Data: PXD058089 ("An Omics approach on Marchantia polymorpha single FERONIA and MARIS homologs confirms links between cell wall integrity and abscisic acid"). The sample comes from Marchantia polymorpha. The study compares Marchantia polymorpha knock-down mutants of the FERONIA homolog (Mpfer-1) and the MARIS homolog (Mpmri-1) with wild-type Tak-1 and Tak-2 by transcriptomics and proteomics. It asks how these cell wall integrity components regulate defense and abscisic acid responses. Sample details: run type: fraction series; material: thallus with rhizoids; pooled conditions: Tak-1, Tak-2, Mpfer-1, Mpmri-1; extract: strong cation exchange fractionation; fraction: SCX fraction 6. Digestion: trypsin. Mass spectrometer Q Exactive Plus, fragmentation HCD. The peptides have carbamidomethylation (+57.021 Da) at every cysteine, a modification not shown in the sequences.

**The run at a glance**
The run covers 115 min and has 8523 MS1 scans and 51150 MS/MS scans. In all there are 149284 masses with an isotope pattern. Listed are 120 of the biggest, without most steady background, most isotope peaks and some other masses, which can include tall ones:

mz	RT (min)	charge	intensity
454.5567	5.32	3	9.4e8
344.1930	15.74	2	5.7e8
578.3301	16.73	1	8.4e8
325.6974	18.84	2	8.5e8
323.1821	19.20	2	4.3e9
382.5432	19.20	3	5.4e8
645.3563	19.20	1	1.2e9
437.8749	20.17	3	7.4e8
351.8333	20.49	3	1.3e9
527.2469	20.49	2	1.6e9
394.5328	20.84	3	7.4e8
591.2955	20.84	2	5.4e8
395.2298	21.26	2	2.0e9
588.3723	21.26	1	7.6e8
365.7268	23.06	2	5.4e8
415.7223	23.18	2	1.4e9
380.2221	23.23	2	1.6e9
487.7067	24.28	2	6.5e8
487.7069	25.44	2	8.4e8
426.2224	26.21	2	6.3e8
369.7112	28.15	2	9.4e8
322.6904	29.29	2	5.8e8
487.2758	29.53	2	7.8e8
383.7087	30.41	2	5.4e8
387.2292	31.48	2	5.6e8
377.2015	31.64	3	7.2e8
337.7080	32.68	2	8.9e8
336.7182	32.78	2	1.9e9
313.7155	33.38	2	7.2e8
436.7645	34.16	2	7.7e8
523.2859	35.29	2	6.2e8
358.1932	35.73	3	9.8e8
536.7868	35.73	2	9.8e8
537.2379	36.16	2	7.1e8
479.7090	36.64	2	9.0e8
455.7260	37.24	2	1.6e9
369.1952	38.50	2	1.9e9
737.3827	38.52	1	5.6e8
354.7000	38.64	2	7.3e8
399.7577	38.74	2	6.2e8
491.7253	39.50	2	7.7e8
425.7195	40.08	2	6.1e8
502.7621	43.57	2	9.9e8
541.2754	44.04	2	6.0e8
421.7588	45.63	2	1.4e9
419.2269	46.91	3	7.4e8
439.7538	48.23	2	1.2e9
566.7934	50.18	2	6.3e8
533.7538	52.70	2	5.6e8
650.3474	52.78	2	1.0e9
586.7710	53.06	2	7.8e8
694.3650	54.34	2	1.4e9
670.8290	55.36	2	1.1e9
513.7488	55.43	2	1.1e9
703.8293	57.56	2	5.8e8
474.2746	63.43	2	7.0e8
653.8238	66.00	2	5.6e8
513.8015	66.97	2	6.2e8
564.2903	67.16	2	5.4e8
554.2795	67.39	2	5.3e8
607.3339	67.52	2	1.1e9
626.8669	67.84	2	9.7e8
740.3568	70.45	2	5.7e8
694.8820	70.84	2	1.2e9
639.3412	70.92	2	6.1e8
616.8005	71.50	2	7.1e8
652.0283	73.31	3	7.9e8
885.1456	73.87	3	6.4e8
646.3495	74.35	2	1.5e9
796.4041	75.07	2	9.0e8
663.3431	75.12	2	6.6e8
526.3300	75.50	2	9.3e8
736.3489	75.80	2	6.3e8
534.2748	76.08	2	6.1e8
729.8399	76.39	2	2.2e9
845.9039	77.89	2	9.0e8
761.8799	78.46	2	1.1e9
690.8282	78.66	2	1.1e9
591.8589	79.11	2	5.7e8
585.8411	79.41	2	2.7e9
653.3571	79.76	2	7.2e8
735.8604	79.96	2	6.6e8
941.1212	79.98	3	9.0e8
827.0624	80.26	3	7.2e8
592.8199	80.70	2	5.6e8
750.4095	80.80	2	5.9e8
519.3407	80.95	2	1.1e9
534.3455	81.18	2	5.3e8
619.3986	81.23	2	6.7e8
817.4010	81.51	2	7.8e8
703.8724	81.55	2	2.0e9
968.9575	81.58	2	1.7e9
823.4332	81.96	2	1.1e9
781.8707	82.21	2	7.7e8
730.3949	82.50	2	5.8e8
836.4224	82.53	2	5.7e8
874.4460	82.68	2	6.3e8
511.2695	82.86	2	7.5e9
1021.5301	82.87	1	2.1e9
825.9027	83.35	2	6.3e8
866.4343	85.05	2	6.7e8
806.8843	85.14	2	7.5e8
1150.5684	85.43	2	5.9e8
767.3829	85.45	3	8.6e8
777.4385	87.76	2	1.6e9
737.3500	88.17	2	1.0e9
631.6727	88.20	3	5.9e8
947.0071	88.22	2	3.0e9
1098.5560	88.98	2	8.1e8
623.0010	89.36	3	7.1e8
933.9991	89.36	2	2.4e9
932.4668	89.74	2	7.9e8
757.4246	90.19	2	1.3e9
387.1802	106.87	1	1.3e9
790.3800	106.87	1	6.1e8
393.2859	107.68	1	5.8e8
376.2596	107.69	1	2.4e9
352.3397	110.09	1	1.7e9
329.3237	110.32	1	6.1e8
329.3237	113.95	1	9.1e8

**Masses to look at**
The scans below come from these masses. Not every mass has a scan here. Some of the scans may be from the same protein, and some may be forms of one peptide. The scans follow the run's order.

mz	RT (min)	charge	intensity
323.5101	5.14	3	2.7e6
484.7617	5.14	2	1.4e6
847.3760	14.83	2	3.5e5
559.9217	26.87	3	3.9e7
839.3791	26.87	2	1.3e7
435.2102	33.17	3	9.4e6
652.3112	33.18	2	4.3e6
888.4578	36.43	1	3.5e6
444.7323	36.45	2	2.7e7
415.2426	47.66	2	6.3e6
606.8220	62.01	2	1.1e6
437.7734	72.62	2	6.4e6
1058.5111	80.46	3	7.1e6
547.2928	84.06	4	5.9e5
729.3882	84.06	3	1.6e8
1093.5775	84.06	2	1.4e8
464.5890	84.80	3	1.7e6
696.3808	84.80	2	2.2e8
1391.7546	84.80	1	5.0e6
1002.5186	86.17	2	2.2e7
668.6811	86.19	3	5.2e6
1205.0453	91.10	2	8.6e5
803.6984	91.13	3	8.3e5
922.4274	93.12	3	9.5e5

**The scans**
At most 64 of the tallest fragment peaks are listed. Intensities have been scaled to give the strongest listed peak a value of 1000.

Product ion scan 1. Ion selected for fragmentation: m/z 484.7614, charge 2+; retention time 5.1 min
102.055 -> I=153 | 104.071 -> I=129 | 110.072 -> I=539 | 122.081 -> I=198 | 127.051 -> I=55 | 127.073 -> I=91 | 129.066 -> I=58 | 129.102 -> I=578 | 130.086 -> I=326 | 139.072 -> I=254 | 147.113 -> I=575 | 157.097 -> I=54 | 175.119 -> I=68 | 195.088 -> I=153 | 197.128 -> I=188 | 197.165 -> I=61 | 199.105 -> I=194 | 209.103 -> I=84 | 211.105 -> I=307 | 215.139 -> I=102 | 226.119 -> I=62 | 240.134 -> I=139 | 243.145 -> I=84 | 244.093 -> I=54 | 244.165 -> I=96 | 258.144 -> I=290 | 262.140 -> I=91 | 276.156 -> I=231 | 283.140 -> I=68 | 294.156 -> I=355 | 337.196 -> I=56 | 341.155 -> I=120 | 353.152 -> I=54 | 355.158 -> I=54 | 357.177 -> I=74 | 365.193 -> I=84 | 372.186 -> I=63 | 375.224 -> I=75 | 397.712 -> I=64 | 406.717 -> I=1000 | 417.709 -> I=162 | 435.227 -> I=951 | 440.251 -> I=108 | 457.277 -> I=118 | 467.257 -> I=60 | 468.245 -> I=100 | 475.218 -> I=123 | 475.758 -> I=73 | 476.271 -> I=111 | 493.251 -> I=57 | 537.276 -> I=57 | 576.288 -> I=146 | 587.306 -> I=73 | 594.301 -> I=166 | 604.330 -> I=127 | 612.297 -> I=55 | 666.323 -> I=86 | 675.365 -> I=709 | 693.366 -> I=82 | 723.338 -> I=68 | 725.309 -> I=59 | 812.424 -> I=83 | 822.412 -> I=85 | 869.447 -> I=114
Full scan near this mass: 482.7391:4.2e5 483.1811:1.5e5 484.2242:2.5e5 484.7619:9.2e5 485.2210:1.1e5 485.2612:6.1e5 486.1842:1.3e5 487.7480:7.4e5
Candidate: VGHAQTVEK (prob. 0.99)
From: Magnesium-protoporphyrin IX methyltransferase C-terminal domain-containing protein (AXG93_4242s1170, A0A176VXG3)
Peaks accounted for:
406.717: y7 2+
435.227: y8 2+
675.365: y6
129.102: a2
147.113: y1
110.072: imm H
294.156: b3
130.086: y1-NH3
258.144: y2-H2O
276.156: y2
594.301: b6
102.055: imm E
195.088: GH internal
576.288: b6-H2O
604.330: y5
869.447: y8
476.271: y4
822.412: b8
209.103: HA internal
365.193: b4
812.424: y7
693.366: b7
375.224: y3
587.306: y5-NH3
475.758: precursor-H2O 2+
397.712: y7-H2O 2+
493.251: b5
337.196: a4
157.097: b2

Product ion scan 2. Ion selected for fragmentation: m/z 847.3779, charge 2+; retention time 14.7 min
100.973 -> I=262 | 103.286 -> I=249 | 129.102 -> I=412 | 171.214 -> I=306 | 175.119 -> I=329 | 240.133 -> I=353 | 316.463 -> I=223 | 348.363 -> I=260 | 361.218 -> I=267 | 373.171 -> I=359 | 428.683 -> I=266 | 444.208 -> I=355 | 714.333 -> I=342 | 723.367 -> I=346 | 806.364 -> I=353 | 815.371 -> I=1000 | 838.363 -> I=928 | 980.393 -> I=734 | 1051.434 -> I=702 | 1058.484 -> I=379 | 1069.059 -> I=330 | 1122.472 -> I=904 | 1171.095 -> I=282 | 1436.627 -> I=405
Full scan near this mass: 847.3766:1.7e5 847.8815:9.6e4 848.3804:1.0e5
Candidate: EKDAQAAGGNEM[Oxidation]DSVR (prob. 0.99)
From: Magnesium-protoporphyrin IX methyltransferase C-terminal domain-containing protein (AXG93_4242s1170, A0A176VXG3)
Peaks accounted for:
815.371: precursor-CH4SO 2+
838.363: precursor-H2O 2+
1122.472: y11
980.393: y9
1051.434: y10
1436.627: y14
1058.484: y11-CH4SO
373.171: b3
444.208: b4
240.133: b2-H2O
714.333: b7
175.119: y1
361.218: y3

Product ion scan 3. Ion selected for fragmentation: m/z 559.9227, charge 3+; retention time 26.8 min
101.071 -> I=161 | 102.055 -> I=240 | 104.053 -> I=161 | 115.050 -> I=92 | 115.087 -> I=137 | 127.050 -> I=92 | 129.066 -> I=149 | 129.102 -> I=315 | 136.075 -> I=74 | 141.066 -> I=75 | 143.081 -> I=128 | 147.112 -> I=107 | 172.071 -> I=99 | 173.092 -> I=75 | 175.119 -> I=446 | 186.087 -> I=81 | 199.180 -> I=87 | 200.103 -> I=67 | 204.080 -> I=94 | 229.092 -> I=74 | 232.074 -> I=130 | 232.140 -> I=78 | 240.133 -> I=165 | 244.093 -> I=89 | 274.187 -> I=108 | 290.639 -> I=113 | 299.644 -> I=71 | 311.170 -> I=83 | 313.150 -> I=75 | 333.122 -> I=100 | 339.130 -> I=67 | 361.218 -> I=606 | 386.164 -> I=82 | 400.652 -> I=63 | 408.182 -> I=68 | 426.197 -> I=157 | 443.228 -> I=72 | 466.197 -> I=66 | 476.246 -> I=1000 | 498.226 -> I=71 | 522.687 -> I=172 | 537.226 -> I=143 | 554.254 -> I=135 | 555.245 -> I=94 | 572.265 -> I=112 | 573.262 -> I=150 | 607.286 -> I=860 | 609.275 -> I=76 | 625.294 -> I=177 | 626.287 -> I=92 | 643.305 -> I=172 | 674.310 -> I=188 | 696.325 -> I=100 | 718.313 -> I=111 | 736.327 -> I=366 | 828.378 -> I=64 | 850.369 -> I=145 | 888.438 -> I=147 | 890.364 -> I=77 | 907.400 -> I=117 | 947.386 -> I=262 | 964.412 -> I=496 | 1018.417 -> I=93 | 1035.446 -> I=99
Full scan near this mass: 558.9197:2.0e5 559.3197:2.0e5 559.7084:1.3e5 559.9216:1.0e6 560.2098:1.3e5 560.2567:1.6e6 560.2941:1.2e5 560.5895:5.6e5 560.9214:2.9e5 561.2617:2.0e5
Against scan 2, the neutral mass is about 15.99 Da lighter. Recurring here: that scan's y1 and y3. Shifted by that mass: that scan's y9 to 964.412, y10 to 1035.446.
Candidate: EKDAQAAGGNEMDSVR (prob. 0.99)
From: Magnesium-protoporphyrin IX methyltransferase C-terminal domain-containing protein (AXG93_4242s1170, A0A176VXG3)
Peaks accounted for:
476.246: y4
607.286: y5
361.218: y3
964.412: y9
175.119: y1
736.327: y6
947.386: y9-NH3
102.055: a1
625.294: b6-H2O
643.305: b6
240.133: b2-H2O
104.053: imm M
101.071: imm Q
426.197: b4-H2O
129.066: AG internal
850.369: y7
115.087: AA-CO internal
143.081: AA internal
907.400: y8
572.265: b5
718.313: y6-H2O
274.187: y2
696.325: b7-H2O
172.071: GN internal
1035.446: y10
555.245: b5-NH3
1018.417: y10-NH3
115.050: GG internal
244.093: NE internal
386.164: DAQA internal
186.087: AGG internal
890.364: y8-NH3
313.150: b6-H2O 2+
229.092: GGN internal
200.103: AQ internal
828.378: b9

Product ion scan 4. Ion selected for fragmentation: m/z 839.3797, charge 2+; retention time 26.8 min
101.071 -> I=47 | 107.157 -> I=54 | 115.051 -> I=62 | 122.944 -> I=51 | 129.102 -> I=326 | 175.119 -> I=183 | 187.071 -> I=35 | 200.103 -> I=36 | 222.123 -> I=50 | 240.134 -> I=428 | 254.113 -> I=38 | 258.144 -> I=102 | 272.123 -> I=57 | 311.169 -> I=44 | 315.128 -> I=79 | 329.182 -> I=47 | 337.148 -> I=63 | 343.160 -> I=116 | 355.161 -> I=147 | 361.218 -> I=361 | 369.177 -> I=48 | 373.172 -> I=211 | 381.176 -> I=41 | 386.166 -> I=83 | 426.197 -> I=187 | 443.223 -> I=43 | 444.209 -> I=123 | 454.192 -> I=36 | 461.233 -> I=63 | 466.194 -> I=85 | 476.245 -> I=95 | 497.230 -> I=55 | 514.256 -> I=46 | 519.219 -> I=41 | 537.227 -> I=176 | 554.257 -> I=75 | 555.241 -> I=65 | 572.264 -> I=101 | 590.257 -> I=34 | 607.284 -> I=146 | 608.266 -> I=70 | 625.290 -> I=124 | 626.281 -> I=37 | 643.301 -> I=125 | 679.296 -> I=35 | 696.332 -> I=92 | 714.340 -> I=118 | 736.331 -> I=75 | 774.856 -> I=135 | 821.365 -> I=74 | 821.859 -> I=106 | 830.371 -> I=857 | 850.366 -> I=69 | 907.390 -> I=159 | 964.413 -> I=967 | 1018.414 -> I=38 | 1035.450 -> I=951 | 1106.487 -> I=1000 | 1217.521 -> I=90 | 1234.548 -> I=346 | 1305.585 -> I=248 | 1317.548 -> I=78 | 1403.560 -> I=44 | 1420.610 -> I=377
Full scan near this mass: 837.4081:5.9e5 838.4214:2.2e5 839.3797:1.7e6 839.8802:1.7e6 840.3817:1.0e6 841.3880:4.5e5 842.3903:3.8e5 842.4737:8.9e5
Same neutral mass as scan 3, at another charge and at about the same time. Recurring here: scan 3's y3, y4, y5, y6, y7, y8, y9 and y10.
Candidate: EKDAQAAGGNEMDSVR (prob. 0.99)
From: Magnesium-protoporphyrin IX methyltransferase C-terminal domain-containing protein (AXG93_4242s1170, A0A176VXG3)
Peaks accounted for:
1106.487: y11
964.413: y9
1035.450: y10
830.371: precursor-H2O 2+
240.134: b2-H2O
1420.610: y14
361.218: y3
1234.548: y12
1305.585: y13
373.172: b3
426.197: b4-H2O
175.119: y1
907.390: y8
355.161: b3-H2O
607.284: y5
774.856: y15 2+
643.301: b6
625.290: b6-H2O
444.209: b4
714.340: b7
258.144: b2
572.264: b5
476.245: y4
696.332: b7-H2O
1217.521: y12-NH3
386.166: DAQA internal
315.128: DAQ internal
1317.548: b13
736.331: y6
554.257: b5-H2O
850.366: y7
555.241: b5-NH3
115.051: GG internal
101.071: imm Q
443.223: KDAQ internal
1018.414: y10-NH3
626.281: b6-NH3
200.103: AQ internal
187.071: DA internal
590.257: y5-NH3

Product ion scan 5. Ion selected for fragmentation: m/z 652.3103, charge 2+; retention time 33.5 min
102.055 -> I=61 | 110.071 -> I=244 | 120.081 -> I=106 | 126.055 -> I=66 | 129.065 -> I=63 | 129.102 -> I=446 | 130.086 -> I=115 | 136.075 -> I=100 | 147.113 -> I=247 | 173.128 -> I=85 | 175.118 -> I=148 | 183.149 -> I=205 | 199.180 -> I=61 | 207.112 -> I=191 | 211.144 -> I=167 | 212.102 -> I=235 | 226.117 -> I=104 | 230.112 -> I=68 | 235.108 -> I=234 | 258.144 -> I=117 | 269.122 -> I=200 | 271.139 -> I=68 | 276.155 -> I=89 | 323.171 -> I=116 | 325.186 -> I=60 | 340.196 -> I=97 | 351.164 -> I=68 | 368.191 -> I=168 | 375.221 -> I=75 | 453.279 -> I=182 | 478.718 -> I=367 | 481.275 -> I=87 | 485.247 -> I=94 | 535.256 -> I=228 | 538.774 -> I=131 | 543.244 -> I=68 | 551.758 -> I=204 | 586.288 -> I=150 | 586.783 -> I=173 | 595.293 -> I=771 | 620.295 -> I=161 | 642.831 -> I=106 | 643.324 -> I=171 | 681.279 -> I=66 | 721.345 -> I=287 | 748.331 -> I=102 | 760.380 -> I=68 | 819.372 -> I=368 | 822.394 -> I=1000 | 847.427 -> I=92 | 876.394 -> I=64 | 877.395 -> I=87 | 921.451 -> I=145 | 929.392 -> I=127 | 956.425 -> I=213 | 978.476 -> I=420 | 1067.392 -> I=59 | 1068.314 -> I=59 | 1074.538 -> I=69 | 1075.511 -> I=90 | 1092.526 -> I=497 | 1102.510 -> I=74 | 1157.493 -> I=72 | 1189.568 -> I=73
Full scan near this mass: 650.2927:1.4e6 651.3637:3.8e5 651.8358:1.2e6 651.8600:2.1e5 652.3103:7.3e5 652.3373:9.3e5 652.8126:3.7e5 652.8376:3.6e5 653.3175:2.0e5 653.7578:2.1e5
Candidate: AYLHAEEDVEK (prob. 0.99)
From: Magnesium-protoporphyrin IX methyltransferase C-terminal domain-containing protein (AXG93_4242s1170, A0A176VXG3)
Peaks accounted for:
129.102: y1-H2O
819.372: y7
478.718: y8 2+
147.113: y1
110.071: imm H
235.108: b2
535.256: y9 2+
956.425: y8
207.112: a2
929.392: b8
258.144: y2-H2O
130.086: y1-NH3
748.331: y6
136.075: imm Y
485.247: b4
276.155: y2
375.221: y3
1157.493: b10
102.055: imm E
Probable second peptide in the scan: LPNGVTTSEQTR (2+), giving y1 175.118, b2 211.144, b3 325.186, b5 481.275, y5 620.295, y6 721.345, y7 822.394, y9 978.476, y10 1092.526, y11 1189.568

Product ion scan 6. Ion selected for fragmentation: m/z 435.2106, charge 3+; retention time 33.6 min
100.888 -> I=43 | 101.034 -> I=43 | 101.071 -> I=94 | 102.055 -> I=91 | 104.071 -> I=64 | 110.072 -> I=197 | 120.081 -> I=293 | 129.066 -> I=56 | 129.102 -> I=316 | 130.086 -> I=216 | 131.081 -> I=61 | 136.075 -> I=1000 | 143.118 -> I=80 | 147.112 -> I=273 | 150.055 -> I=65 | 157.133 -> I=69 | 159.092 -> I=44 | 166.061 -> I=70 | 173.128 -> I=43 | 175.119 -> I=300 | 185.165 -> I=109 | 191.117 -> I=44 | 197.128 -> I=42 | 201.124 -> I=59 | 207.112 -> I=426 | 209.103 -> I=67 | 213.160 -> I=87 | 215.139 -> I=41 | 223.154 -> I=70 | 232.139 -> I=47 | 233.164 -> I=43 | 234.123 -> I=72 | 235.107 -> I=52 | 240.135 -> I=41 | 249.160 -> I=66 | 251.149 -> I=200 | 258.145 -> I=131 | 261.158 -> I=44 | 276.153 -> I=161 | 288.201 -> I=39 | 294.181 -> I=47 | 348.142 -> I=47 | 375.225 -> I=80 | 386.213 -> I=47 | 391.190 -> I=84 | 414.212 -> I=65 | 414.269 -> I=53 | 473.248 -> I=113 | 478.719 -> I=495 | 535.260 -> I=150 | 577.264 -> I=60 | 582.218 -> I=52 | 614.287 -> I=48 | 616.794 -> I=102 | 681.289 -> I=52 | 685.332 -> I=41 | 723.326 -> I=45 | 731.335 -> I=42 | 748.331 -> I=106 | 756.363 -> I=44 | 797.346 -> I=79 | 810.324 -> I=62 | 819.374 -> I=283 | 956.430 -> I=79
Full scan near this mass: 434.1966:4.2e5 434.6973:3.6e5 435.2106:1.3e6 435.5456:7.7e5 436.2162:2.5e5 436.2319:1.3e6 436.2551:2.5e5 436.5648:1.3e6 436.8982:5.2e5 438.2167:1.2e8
Same neutral mass as scan 5, in a different charge state and at about the same time. The peaks in common include that scan's y1, y2, y3, y6, y7, y8, y8 2+ and y9 2+.
Candidate: AYLHAEEDVEK (prob. 0.99)
From: Magnesium-protoporphyrin IX methyltransferase C-terminal domain-containing protein (AXG93_4242s1170, A0A176VXG3)
Peaks accounted for:
136.075: imm Y
478.719: y8 2+
207.112: a2
129.102: y1-H2O
819.374: y7
147.112: y1
130.086: y1-NH3
251.149: LH internal
110.072: imm H
276.153: y2
535.260: y9 2+
258.145: y2-H2O
748.331: y6
616.794: y10 2+
102.055: imm E
375.225: y3
956.430: y8
234.123: b4-H2O 2+
223.154: LH-CO internal
209.103: HA internal
414.212: YLH internal
235.107: b2
685.332: b6

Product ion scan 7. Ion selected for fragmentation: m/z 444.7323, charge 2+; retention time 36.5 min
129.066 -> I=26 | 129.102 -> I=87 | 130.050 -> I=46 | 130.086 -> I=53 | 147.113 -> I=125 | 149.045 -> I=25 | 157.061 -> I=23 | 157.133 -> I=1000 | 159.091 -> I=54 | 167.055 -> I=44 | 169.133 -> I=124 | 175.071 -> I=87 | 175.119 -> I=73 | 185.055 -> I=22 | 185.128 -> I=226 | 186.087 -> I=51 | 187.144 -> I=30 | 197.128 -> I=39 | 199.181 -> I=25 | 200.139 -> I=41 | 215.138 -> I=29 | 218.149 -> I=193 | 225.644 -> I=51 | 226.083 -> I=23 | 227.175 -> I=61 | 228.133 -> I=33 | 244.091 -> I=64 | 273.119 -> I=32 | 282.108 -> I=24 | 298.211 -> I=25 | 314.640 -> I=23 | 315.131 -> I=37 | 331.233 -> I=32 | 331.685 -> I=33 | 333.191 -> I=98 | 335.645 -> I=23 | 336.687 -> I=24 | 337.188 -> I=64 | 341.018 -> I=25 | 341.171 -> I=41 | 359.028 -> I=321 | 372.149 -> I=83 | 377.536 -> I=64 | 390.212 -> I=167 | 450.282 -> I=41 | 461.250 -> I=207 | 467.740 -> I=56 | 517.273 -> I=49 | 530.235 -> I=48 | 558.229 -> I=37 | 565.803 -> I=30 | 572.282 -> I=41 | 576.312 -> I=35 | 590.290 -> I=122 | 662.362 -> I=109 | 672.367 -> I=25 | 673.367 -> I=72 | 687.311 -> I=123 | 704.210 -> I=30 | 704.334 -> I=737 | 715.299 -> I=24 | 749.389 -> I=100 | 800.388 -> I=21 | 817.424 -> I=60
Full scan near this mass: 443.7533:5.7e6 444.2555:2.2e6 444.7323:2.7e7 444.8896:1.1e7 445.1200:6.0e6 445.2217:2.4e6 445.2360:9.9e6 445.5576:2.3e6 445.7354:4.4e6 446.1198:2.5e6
Candidate: ALNEAGWK (prob. 0.99)
From: Magnesium-protoporphyrin IX methyltransferase C-terminal domain-containing protein (AXG93_4242s1170, A0A176VXG3)
Peaks accounted for:
157.133: a2
704.334: y6
185.128: b2
461.250: y4
390.212: y3
147.113: y1
687.311: y6-NH3
590.290: y5
333.191: y2
129.102: y1-H2O
372.149: NEAG internal
244.091: NE internal
817.424: y7
159.091: imm W
130.086: y1-NH3
200.139: LN-CO internal
572.282: y5-H2O
315.131: NEA internal
228.133: LN internal
129.066: AG internal
226.083: NE-H2O internal
800.388: y7-NH3

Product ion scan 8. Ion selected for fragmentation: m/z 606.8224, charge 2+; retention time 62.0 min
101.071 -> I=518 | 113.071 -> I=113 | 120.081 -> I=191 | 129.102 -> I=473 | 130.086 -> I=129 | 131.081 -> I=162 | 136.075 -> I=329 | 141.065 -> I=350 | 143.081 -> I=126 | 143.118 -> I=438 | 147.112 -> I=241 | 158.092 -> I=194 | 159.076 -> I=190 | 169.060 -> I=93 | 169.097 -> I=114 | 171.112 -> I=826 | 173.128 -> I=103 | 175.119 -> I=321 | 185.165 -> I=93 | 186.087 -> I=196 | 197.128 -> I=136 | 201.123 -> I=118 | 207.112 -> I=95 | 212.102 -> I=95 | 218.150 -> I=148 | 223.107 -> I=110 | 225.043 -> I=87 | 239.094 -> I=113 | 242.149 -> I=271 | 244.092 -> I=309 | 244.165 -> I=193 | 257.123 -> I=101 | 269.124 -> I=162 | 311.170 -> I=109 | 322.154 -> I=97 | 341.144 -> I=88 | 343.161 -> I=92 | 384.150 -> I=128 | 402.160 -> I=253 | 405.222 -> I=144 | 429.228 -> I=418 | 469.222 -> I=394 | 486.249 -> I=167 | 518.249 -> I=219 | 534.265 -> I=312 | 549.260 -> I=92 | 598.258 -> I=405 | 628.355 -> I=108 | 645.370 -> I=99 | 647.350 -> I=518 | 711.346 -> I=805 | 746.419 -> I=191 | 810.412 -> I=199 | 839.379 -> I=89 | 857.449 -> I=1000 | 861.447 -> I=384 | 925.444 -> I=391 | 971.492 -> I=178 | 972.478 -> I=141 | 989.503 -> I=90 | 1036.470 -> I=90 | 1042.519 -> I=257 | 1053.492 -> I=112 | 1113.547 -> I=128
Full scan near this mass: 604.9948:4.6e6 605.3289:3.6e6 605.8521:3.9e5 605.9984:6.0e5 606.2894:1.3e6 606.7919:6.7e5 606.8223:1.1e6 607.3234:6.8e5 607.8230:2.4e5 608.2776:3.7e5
Candidate: VAANPDQWIAK (prob. 0.99)
From: 60S ribosomal export protein NMD3 (Mp_7g19550, A0AAF6C1H1)
Peaks accounted for:
857.449: y7
171.112: b2
101.071: imm Q
129.102: y1-H2O
143.118: a2
429.228: y7 2+
242.149: b3
1042.519: y9
147.112: y1
971.492: y8
486.249: y8 2+
218.150: y2
130.086: y1-NH3
201.123: y2-NH3
257.123: AAN internal
645.370: y5
341.144: PDQ internal
Probable second peptide in the scan: GTQDVLEFM[Oxidation]R (2+), giving b2 159.076, y1 175.119, y2 322.154, b4 402.160, y3 469.222, y5 711.346, y6 810.412, y7 925.444

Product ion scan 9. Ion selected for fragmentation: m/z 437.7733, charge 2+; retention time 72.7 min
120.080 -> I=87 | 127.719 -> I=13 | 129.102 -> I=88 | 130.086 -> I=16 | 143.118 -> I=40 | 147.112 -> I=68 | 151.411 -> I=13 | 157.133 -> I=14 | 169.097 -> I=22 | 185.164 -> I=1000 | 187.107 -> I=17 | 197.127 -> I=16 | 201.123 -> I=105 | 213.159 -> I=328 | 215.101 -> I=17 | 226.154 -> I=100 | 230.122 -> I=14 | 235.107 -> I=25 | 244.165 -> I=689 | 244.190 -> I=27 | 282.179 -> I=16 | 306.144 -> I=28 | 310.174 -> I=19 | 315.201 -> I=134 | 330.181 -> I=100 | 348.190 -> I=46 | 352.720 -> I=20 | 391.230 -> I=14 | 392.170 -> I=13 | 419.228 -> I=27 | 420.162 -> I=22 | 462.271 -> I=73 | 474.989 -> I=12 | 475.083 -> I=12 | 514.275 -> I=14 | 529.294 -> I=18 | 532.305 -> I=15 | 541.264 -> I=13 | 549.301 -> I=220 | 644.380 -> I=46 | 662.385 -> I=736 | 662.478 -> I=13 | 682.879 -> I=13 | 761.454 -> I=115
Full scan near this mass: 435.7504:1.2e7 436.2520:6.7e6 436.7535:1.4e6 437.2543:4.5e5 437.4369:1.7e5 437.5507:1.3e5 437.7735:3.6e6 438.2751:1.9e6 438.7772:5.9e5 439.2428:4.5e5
Candidate: LVLSFAPK (prob. 0.99)
From: Magnesium-protoporphyrin IX methyltransferase C-terminal domain-containing protein (AXG93_4242s1170, A0A176VXG3)
Peaks accounted for:
185.164: a2
662.385: y6
244.165: y2
213.159: b2
549.301: y5
315.201: y3
761.454: y7
201.123: LS internal
226.154: y2-H2O
330.181: LSF-H2O internal
129.102: y1-H2O
120.080: imm F
462.271: y4
147.112: y1
644.380: y6-H2O
348.190: LSF internal
306.144: SFA internal
419.228: LSFA internal
235.107: SF internal
169.097: AP internal
130.086: y1-NH3

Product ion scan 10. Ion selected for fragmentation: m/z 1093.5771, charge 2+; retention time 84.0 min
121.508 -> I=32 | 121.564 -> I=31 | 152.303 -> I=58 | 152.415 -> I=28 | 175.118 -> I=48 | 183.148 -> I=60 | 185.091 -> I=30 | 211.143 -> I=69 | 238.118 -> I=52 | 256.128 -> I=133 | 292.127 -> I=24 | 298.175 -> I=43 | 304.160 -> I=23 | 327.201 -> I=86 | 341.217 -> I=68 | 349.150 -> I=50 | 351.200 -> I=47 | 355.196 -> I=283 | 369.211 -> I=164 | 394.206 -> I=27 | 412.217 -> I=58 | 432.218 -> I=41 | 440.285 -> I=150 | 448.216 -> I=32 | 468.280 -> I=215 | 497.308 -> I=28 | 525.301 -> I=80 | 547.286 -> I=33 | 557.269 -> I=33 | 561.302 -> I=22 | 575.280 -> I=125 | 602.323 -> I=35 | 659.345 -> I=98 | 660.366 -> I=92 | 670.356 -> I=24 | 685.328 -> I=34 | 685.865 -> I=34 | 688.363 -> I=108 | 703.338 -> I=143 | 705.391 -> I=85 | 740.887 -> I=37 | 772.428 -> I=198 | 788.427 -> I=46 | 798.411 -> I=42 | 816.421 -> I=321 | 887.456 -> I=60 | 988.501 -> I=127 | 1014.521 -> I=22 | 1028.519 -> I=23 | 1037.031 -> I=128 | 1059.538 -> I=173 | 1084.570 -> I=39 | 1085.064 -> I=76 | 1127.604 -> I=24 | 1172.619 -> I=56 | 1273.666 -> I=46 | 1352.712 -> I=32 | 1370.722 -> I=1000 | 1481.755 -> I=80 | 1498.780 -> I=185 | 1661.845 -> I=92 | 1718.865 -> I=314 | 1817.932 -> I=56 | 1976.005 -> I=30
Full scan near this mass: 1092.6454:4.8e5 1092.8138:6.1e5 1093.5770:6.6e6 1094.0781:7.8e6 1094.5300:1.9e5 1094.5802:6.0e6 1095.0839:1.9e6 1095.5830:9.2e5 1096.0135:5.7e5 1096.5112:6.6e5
Candidate: IPSAVGYQPTLATDLGGLQER (prob. 0.99)
From: ATP synthase subunit beta (AXG93_1502s1050, A0A176WFE7)
Peaks accounted for:
1370.722: y13
816.421: b8
1718.865: y16
355.196: PSAV internal
468.280: b5
772.428: y7
1498.780: y14
1059.538: y10
369.211: b4
440.285: a5
256.128: PSA internal
1037.031: y20 2+
988.501: y9
575.280: PSAVGY internal
688.363: b7
659.345: y6
1661.845: y15
660.366: a7
1481.755: y14-NH3
525.301: b6
1085.064: precursor-NH3 2+
211.143: b2
341.217: a4
183.148: a2
887.456: y8
412.217: PSAVG internal
1172.619: y11
1817.932: y17
238.118: PSA-H2O internal
349.150: GYQ internal
175.118: y1
351.200: b4-H2O
1273.666: y12
788.427: a8
298.175: b3
798.411: b8-H2O
432.218: y3
1084.570: precursor-H2O 2+
740.887: y14-H2O 2+
602.323: y5
685.865: y13 2+
1352.712: y13-H2O
448.216: VGYQ internal
185.091: PS internal
1976.005: y19
497.308: a6
1127.604: b11
670.356: b7-H2O
292.127: YQ internal
1028.519: y20-NH3 2+
304.160: y2
1014.521: b10

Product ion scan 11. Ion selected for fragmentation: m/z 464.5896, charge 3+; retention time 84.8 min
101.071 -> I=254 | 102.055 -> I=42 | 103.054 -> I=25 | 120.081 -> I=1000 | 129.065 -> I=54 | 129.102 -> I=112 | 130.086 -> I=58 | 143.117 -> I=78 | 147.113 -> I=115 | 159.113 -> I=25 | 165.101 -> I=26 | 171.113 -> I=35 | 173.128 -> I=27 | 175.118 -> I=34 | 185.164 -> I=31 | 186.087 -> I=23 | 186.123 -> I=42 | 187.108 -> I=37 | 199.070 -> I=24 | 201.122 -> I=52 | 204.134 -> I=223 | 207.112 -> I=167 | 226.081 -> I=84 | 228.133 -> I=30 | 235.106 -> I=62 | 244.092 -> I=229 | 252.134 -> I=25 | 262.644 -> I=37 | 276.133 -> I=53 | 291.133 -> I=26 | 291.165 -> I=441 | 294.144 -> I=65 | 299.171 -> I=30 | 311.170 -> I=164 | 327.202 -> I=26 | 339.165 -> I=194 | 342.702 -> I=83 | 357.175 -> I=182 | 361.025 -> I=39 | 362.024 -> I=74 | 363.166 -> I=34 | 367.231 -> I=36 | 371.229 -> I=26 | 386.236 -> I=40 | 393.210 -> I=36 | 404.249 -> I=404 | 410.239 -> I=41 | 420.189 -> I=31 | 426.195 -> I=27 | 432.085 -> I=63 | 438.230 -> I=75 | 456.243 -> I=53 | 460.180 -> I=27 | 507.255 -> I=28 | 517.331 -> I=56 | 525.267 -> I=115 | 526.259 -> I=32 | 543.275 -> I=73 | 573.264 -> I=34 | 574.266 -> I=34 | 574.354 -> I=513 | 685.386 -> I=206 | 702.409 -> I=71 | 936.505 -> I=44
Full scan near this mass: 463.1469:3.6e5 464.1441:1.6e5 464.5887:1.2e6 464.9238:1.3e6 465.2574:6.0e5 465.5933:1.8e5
Candidate: ENIVSFQGILSGK (prob. 0.99)
From: ATP synthase subunit beta (AXG93_1502s1050, A0A176WFE7)
Peaks accounted for:
120.081: imm F
574.354: y6
291.165: y3
404.249: y4
101.071: imm Q
244.092: b2
204.134: y2
685.386: y7-NH3
339.165: b3-H2O
357.175: b3
207.112: SF-CO internal
525.267: b5-H2O
147.113: y1
129.102: y1-H2O
226.081: b2-H2O
342.702: y7-H2O 2+
143.117: GI-CO internal
438.230: b4-H2O
543.275: b5
702.409: y7
235.106: SF internal
130.086: y1-NH3
517.331: y5
276.133: FQ internal
456.243: b4
201.122: LS internal
936.505: y9
186.123: y2-H2O
102.055: a1
386.236: y4-H2O
187.108: y2-NH3
171.113: GI internal
363.166: SFQ internal
420.189: SFQG internal
228.133: NI internal
299.171: QGI internal
173.128: LS-CO internal
327.202: NIV internal
371.229: GILS internal
186.087: QG internal

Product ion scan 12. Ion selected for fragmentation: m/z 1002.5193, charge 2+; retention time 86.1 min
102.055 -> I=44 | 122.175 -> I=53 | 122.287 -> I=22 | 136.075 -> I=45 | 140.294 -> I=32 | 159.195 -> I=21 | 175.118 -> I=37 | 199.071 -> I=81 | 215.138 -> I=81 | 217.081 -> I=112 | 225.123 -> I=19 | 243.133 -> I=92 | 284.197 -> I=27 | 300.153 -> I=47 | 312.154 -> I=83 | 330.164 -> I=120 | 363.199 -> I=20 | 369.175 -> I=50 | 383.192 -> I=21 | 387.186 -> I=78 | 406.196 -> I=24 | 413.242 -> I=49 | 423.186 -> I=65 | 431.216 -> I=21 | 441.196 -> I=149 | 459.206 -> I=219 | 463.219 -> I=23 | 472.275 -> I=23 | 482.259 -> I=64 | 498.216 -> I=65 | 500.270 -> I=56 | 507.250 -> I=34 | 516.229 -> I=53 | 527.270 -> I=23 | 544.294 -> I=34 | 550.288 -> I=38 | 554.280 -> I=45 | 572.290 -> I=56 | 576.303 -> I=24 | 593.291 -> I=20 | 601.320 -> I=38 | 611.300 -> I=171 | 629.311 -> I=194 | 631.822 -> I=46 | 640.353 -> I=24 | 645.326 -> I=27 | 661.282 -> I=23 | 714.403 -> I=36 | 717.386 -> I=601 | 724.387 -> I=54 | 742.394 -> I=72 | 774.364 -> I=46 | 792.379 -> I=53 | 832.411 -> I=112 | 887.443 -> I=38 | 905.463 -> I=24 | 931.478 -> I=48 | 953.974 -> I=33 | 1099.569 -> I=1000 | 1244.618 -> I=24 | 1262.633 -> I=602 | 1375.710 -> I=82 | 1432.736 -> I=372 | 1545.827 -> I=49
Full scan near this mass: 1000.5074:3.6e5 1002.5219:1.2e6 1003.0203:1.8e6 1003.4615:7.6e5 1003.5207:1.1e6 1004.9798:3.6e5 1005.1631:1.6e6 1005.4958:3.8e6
Candidate: EISEIGIYPAVDPLGSTSR (prob. 0.99)
From: ATP synthase subunit beta (AXG93_1502s1050, A0A176WFE7)
Peaks accounted for:
1099.569: y11
1262.633: y12
717.386: y7
1432.736: y14
459.206: b4
629.311: b6
611.300: b6-H2O
441.196: b4-H2O
330.164: b3
832.411: y8
217.081: SE internal
243.133: b2
312.154: b3-H2O
1375.710: y13
199.071: SE-H2O internal
215.138: a2
387.186: SEIG internal
742.394: b7
572.290: b5
724.387: b7-H2O
1545.827: y15
931.478: y9
300.153: EIG internal
631.822: y12 2+
136.075: imm Y
554.280: b5-H2O
102.055: a1
887.443: b8-H2O
550.288: y11 2+
601.320: a6
175.118: y1
714.403: a7
544.294: a5
507.250: y5
284.197: IGI internal
1244.618: y12-H2O
905.463: b8
383.192: PAVD internal
363.199: y3
225.123: b2-H2O

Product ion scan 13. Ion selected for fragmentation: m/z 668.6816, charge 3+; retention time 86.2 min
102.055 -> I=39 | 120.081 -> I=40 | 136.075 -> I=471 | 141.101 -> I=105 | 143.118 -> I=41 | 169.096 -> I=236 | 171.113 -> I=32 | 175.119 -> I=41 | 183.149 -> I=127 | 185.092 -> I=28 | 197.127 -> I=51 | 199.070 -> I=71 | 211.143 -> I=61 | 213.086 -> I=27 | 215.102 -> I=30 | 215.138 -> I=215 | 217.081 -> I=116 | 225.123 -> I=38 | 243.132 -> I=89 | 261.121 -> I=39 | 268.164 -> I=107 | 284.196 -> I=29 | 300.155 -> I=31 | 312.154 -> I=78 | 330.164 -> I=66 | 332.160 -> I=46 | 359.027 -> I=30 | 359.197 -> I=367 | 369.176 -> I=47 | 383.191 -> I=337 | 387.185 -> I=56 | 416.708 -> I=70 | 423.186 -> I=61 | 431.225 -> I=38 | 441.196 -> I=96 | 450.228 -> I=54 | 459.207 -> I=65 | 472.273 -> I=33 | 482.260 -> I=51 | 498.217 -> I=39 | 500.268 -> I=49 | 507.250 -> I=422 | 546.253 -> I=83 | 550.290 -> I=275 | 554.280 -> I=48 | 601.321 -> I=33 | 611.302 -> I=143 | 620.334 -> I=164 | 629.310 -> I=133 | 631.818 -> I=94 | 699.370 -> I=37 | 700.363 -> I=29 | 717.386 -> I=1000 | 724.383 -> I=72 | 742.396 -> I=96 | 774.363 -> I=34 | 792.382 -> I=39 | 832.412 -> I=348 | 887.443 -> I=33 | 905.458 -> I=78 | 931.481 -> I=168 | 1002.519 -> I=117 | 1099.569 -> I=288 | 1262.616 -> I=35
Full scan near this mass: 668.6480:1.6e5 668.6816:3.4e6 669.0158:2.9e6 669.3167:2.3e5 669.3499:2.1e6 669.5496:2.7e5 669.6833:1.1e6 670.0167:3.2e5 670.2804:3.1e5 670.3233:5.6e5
Same neutral mass as scan 12, at another charge and at about the same time. The peaks in common include that scan's y1, y5, y7, y8, y9, y11, y11 2+ and y12 2+.
Candidate: EISEIGIYPAVDPLGSTSR (prob. 0.99)
From: ATP synthase subunit beta (AXG93_1502s1050, A0A176WFE7)
Peaks accounted for:
717.386: y7
136.075: imm Y
507.250: y5
359.197: y7 2+
832.412: y8
383.191: PAVD internal
1099.569: y11
550.290: y11 2+
169.096: PA internal
215.138: a2
931.481: y9
620.334: y6
611.302: b6-H2O
629.310: b6
183.149: PL-CO internal
1002.519: b9
217.081: SE internal
268.164: PAV internal
141.101: PA-CO internal
441.196: b4-H2O
742.396: b7
631.818: y12 2+
243.132: b2
312.154: b3-H2O
905.458: b8
724.383: b7-H2O
199.070: SE-H2O internal
416.708: y8 2+
330.164: b3
459.207: b4
211.143: PL internal
387.185: SEIG internal
450.228: y4
554.280: b5-H2O
332.160: YPA internal
143.118: IG-CO internal
175.119: y1
102.055: a1
261.121: YP internal
225.123: b2-H2O
431.225: GIYP internal
699.370: y7-H2O
887.443: b8-H2O
601.321: a6
171.113: IG internal
300.155: EIG internal
215.102: VD internal
700.363: y7-NH3
284.196: IGI internal
185.092: DP-CO internal
213.086: DP internal

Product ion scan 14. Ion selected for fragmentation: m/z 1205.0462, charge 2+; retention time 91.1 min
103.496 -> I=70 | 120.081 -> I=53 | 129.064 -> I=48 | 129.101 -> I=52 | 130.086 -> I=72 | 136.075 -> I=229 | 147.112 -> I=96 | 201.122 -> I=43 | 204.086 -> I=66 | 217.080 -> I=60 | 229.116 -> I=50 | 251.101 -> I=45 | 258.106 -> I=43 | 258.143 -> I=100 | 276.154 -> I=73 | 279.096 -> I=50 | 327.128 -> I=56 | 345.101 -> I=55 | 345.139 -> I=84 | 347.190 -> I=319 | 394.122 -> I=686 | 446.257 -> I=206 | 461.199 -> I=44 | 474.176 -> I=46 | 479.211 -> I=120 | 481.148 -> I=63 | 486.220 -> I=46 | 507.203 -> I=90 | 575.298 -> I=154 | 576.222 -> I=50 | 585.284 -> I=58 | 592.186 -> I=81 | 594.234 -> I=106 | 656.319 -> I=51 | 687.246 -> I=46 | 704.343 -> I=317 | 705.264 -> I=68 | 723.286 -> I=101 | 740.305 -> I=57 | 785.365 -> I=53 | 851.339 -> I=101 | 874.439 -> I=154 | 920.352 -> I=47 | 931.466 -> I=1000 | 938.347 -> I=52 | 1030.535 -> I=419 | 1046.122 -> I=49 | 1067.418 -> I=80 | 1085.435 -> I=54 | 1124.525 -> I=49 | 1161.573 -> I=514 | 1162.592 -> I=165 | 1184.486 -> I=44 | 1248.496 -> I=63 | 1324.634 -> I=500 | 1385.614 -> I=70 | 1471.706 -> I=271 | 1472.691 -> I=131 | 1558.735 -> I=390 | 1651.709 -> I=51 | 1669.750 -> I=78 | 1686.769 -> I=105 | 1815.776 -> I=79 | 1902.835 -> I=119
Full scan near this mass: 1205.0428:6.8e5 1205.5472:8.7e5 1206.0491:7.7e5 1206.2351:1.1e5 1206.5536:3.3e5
Candidate: YDDLSEQSFYMVGGIEEVAEK (prob. 0.99)
From: ATP synthase subunit beta (AXG93_1502s1050, A0A176WFE7)
Peaks accounted for:
931.466: y9
394.122: b3
1161.573: y11
1324.634: y12
1030.535: y10
1558.735: y14
347.190: y3
704.343: y6
1471.706: y13
136.075: imm Y
446.257: y4
575.298: y5
874.439: y8
479.211: a4
594.234: b5
851.339: b7
258.143: y2-H2O
147.112: y1
507.203: b4
345.139: SEQ internal
1067.418: b9-H2O
276.154: y2
130.086: y1-NH3
705.264: b6-H2O
1248.496: b10
217.080: SE internal
327.128: SEQ-H2O internal
1085.435: b9
120.081: imm F
129.101: y1-H2O
229.116: DL internal
576.222: b5-H2O
279.096: b2
920.352: b8-H2O
251.101: a2
258.106: EQ internal
201.122: LS internal

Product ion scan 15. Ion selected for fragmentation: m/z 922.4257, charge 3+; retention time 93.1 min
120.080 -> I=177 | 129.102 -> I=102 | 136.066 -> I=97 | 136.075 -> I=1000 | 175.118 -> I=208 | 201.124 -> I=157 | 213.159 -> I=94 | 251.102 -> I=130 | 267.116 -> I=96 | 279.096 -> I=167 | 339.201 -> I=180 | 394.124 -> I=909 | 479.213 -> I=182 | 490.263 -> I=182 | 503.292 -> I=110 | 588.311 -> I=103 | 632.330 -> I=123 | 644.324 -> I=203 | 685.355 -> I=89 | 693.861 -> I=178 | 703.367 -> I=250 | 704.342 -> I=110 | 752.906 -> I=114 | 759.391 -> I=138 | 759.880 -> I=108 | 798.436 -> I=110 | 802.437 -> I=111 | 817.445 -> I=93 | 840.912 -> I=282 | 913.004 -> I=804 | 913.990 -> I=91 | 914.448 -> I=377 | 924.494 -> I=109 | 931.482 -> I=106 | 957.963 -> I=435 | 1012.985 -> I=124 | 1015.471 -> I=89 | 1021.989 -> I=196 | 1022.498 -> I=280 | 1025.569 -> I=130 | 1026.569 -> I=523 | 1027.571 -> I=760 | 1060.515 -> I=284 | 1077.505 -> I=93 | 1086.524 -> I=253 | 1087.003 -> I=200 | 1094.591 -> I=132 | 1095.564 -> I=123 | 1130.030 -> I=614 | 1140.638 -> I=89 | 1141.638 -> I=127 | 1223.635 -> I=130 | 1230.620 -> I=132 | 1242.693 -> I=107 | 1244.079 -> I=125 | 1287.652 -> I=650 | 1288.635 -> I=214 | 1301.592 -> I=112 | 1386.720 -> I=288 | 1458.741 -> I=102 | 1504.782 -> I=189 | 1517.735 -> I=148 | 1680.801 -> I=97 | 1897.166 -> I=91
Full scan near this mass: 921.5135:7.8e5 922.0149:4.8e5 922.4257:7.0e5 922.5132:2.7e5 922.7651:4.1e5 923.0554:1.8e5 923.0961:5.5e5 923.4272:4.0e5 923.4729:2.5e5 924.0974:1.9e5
Compared with scan 14, this peptide measures about 356.18 Da heavier. Recurring here: that scan's b2 and b3. Shifted by that mass: scan 14's y1 to 503.292 (y4 here), y2 to 632.330 (y5 here), y3 to 703.367 (y6 here), y4 to 802.437 (y7 here), y5 to 931.482 (y8 here).
Candidate: YDDLSEQSFYMVGGIEEVAEKAER (prob. 0.99)
From: ATP synthase subunit beta (AXG93_1502s1050, A0A176WFE7)
Peaks accounted for:
136.075: imm Y
394.124: b3
1287.652: y12
1130.030: y20 2+
957.963: y17 2+
914.448: y16 2+
1386.720: y13
1060.515: y9
840.912: y15 2+
1022.498: y18 2+ isotope
1086.524: y19 2+
703.367: y6
175.118: y1
644.324: y12 2+
1021.989: y18 2+
693.861: y13 2+
120.080: imm F
279.096: b2
201.124: LS internal
1517.735: y14
759.391: y14 2+
1230.620: y11
251.102: a2
1244.079: y22 2+
1012.985: y18-H2O 2+
632.330: y5
1301.592: y23 2+
802.437: y7
503.292: y4
931.482: y8
1680.801: y15
1077.505: y19-H2O 2+
685.355: y6-H2O

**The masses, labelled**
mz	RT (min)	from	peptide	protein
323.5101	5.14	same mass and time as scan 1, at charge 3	VGHAQTVEK	Magnesium-protoporphyrin IX methyltransferase C-terminal domain-containing protein (A0A176VXG3)
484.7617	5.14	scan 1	VGHAQTVEK	Magnesium-protoporphyrin IX methyltransferase C-terminal domain-containing protein (A0A176VXG3)
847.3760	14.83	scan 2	EKDAQAAGGNEM[Oxidation]DSVR	Magnesium-protoporphyrin IX methyltransferase C-terminal domain-containing protein (A0A176VXG3)
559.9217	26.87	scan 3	EKDAQAAGGNEMDSVR	Magnesium-protoporphyrin IX methyltransferase C-terminal domain-containing protein (A0A176VXG3)
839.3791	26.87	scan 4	EKDAQAAGGNEMDSVR	Magnesium-protoporphyrin IX methyltransferase C-terminal domain-containing protein (A0A176VXG3)
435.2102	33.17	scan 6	AYLHAEEDVEK	Magnesium-protoporphyrin IX methyltransferase C-terminal domain-containing protein (A0A176VXG3)
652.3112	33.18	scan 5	AYLHAEEDVEK	Magnesium-protoporphyrin IX methyltransferase C-terminal domain-containing protein (A0A176VXG3)
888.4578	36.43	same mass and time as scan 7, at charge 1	ALNEAGWK	Magnesium-protoporphyrin IX methyltransferase C-terminal domain-containing protein (A0A176VXG3)
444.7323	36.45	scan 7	ALNEAGWK	Magnesium-protoporphyrin IX methyltransferase C-terminal domain-containing protein (A0A176VXG3)
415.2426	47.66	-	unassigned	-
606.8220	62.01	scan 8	VAANPDQWIAK	60S ribosomal export protein NMD3 (A0AAF6C1H1)
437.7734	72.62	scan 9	LVLSFAPK	Magnesium-protoporphyrin IX methyltransferase C-terminal domain-containing protein (A0A176VXG3)
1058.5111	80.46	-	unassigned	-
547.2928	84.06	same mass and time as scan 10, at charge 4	IPSAVGYQPTLATDLGGLQER	ATP synthase subunit beta (A0A176WFE7)
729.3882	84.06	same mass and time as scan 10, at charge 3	IPSAVGYQPTLATDLGGLQER	ATP synthase subunit beta (A0A176WFE7)
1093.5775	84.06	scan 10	IPSAVGYQPTLATDLGGLQER	ATP synthase subunit beta (A0A176WFE7)
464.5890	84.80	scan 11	ENIVSFQGILSGK	ATP synthase subunit beta (A0A176WFE7)
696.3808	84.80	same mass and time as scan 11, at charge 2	ENIVSFQGILSGK	ATP synthase subunit beta (A0A176WFE7)
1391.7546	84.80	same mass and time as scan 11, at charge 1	ENIVSFQGILSGK	ATP synthase subunit beta (A0A176WFE7)
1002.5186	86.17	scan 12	EISEIGIYPAVDPLGSTSR	ATP synthase subunit beta (A0A176WFE7)
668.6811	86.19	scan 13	EISEIGIYPAVDPLGSTSR	ATP synthase subunit beta (A0A176WFE7)
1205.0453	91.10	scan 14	YDDLSEQSFYMVGGIEEVAEK	ATP synthase subunit beta (A0A176WFE7)
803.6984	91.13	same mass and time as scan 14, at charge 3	YDDLSEQSFYMVGGIEEVAEK	ATP synthase subunit beta (A0A176WFE7)
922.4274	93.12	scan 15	YDDLSEQSFYMVGGIEEVAEKAER	ATP synthase subunit beta (A0A176WFE7)

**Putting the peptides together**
- Scans 1, 2, 3, 4, 5, 6, 7 and 9: 5 peptides of Magnesium-protoporphyrin IX methyltransferase C-terminal domain-containing protein (AXG93_4242s1170, A0A176VXG3). These scans cover residues 86-101, 131-139, 252-259 and 282-300 of its 336 residues.
- Scans 10, 11, 12, 13, 14 and 15: 5 peptides of ATP synthase subunit beta (AXG93_1502s1050, A0A176WFE7). These scans cover residues 356-376, 419-437 and 517-553 of its 562 residues.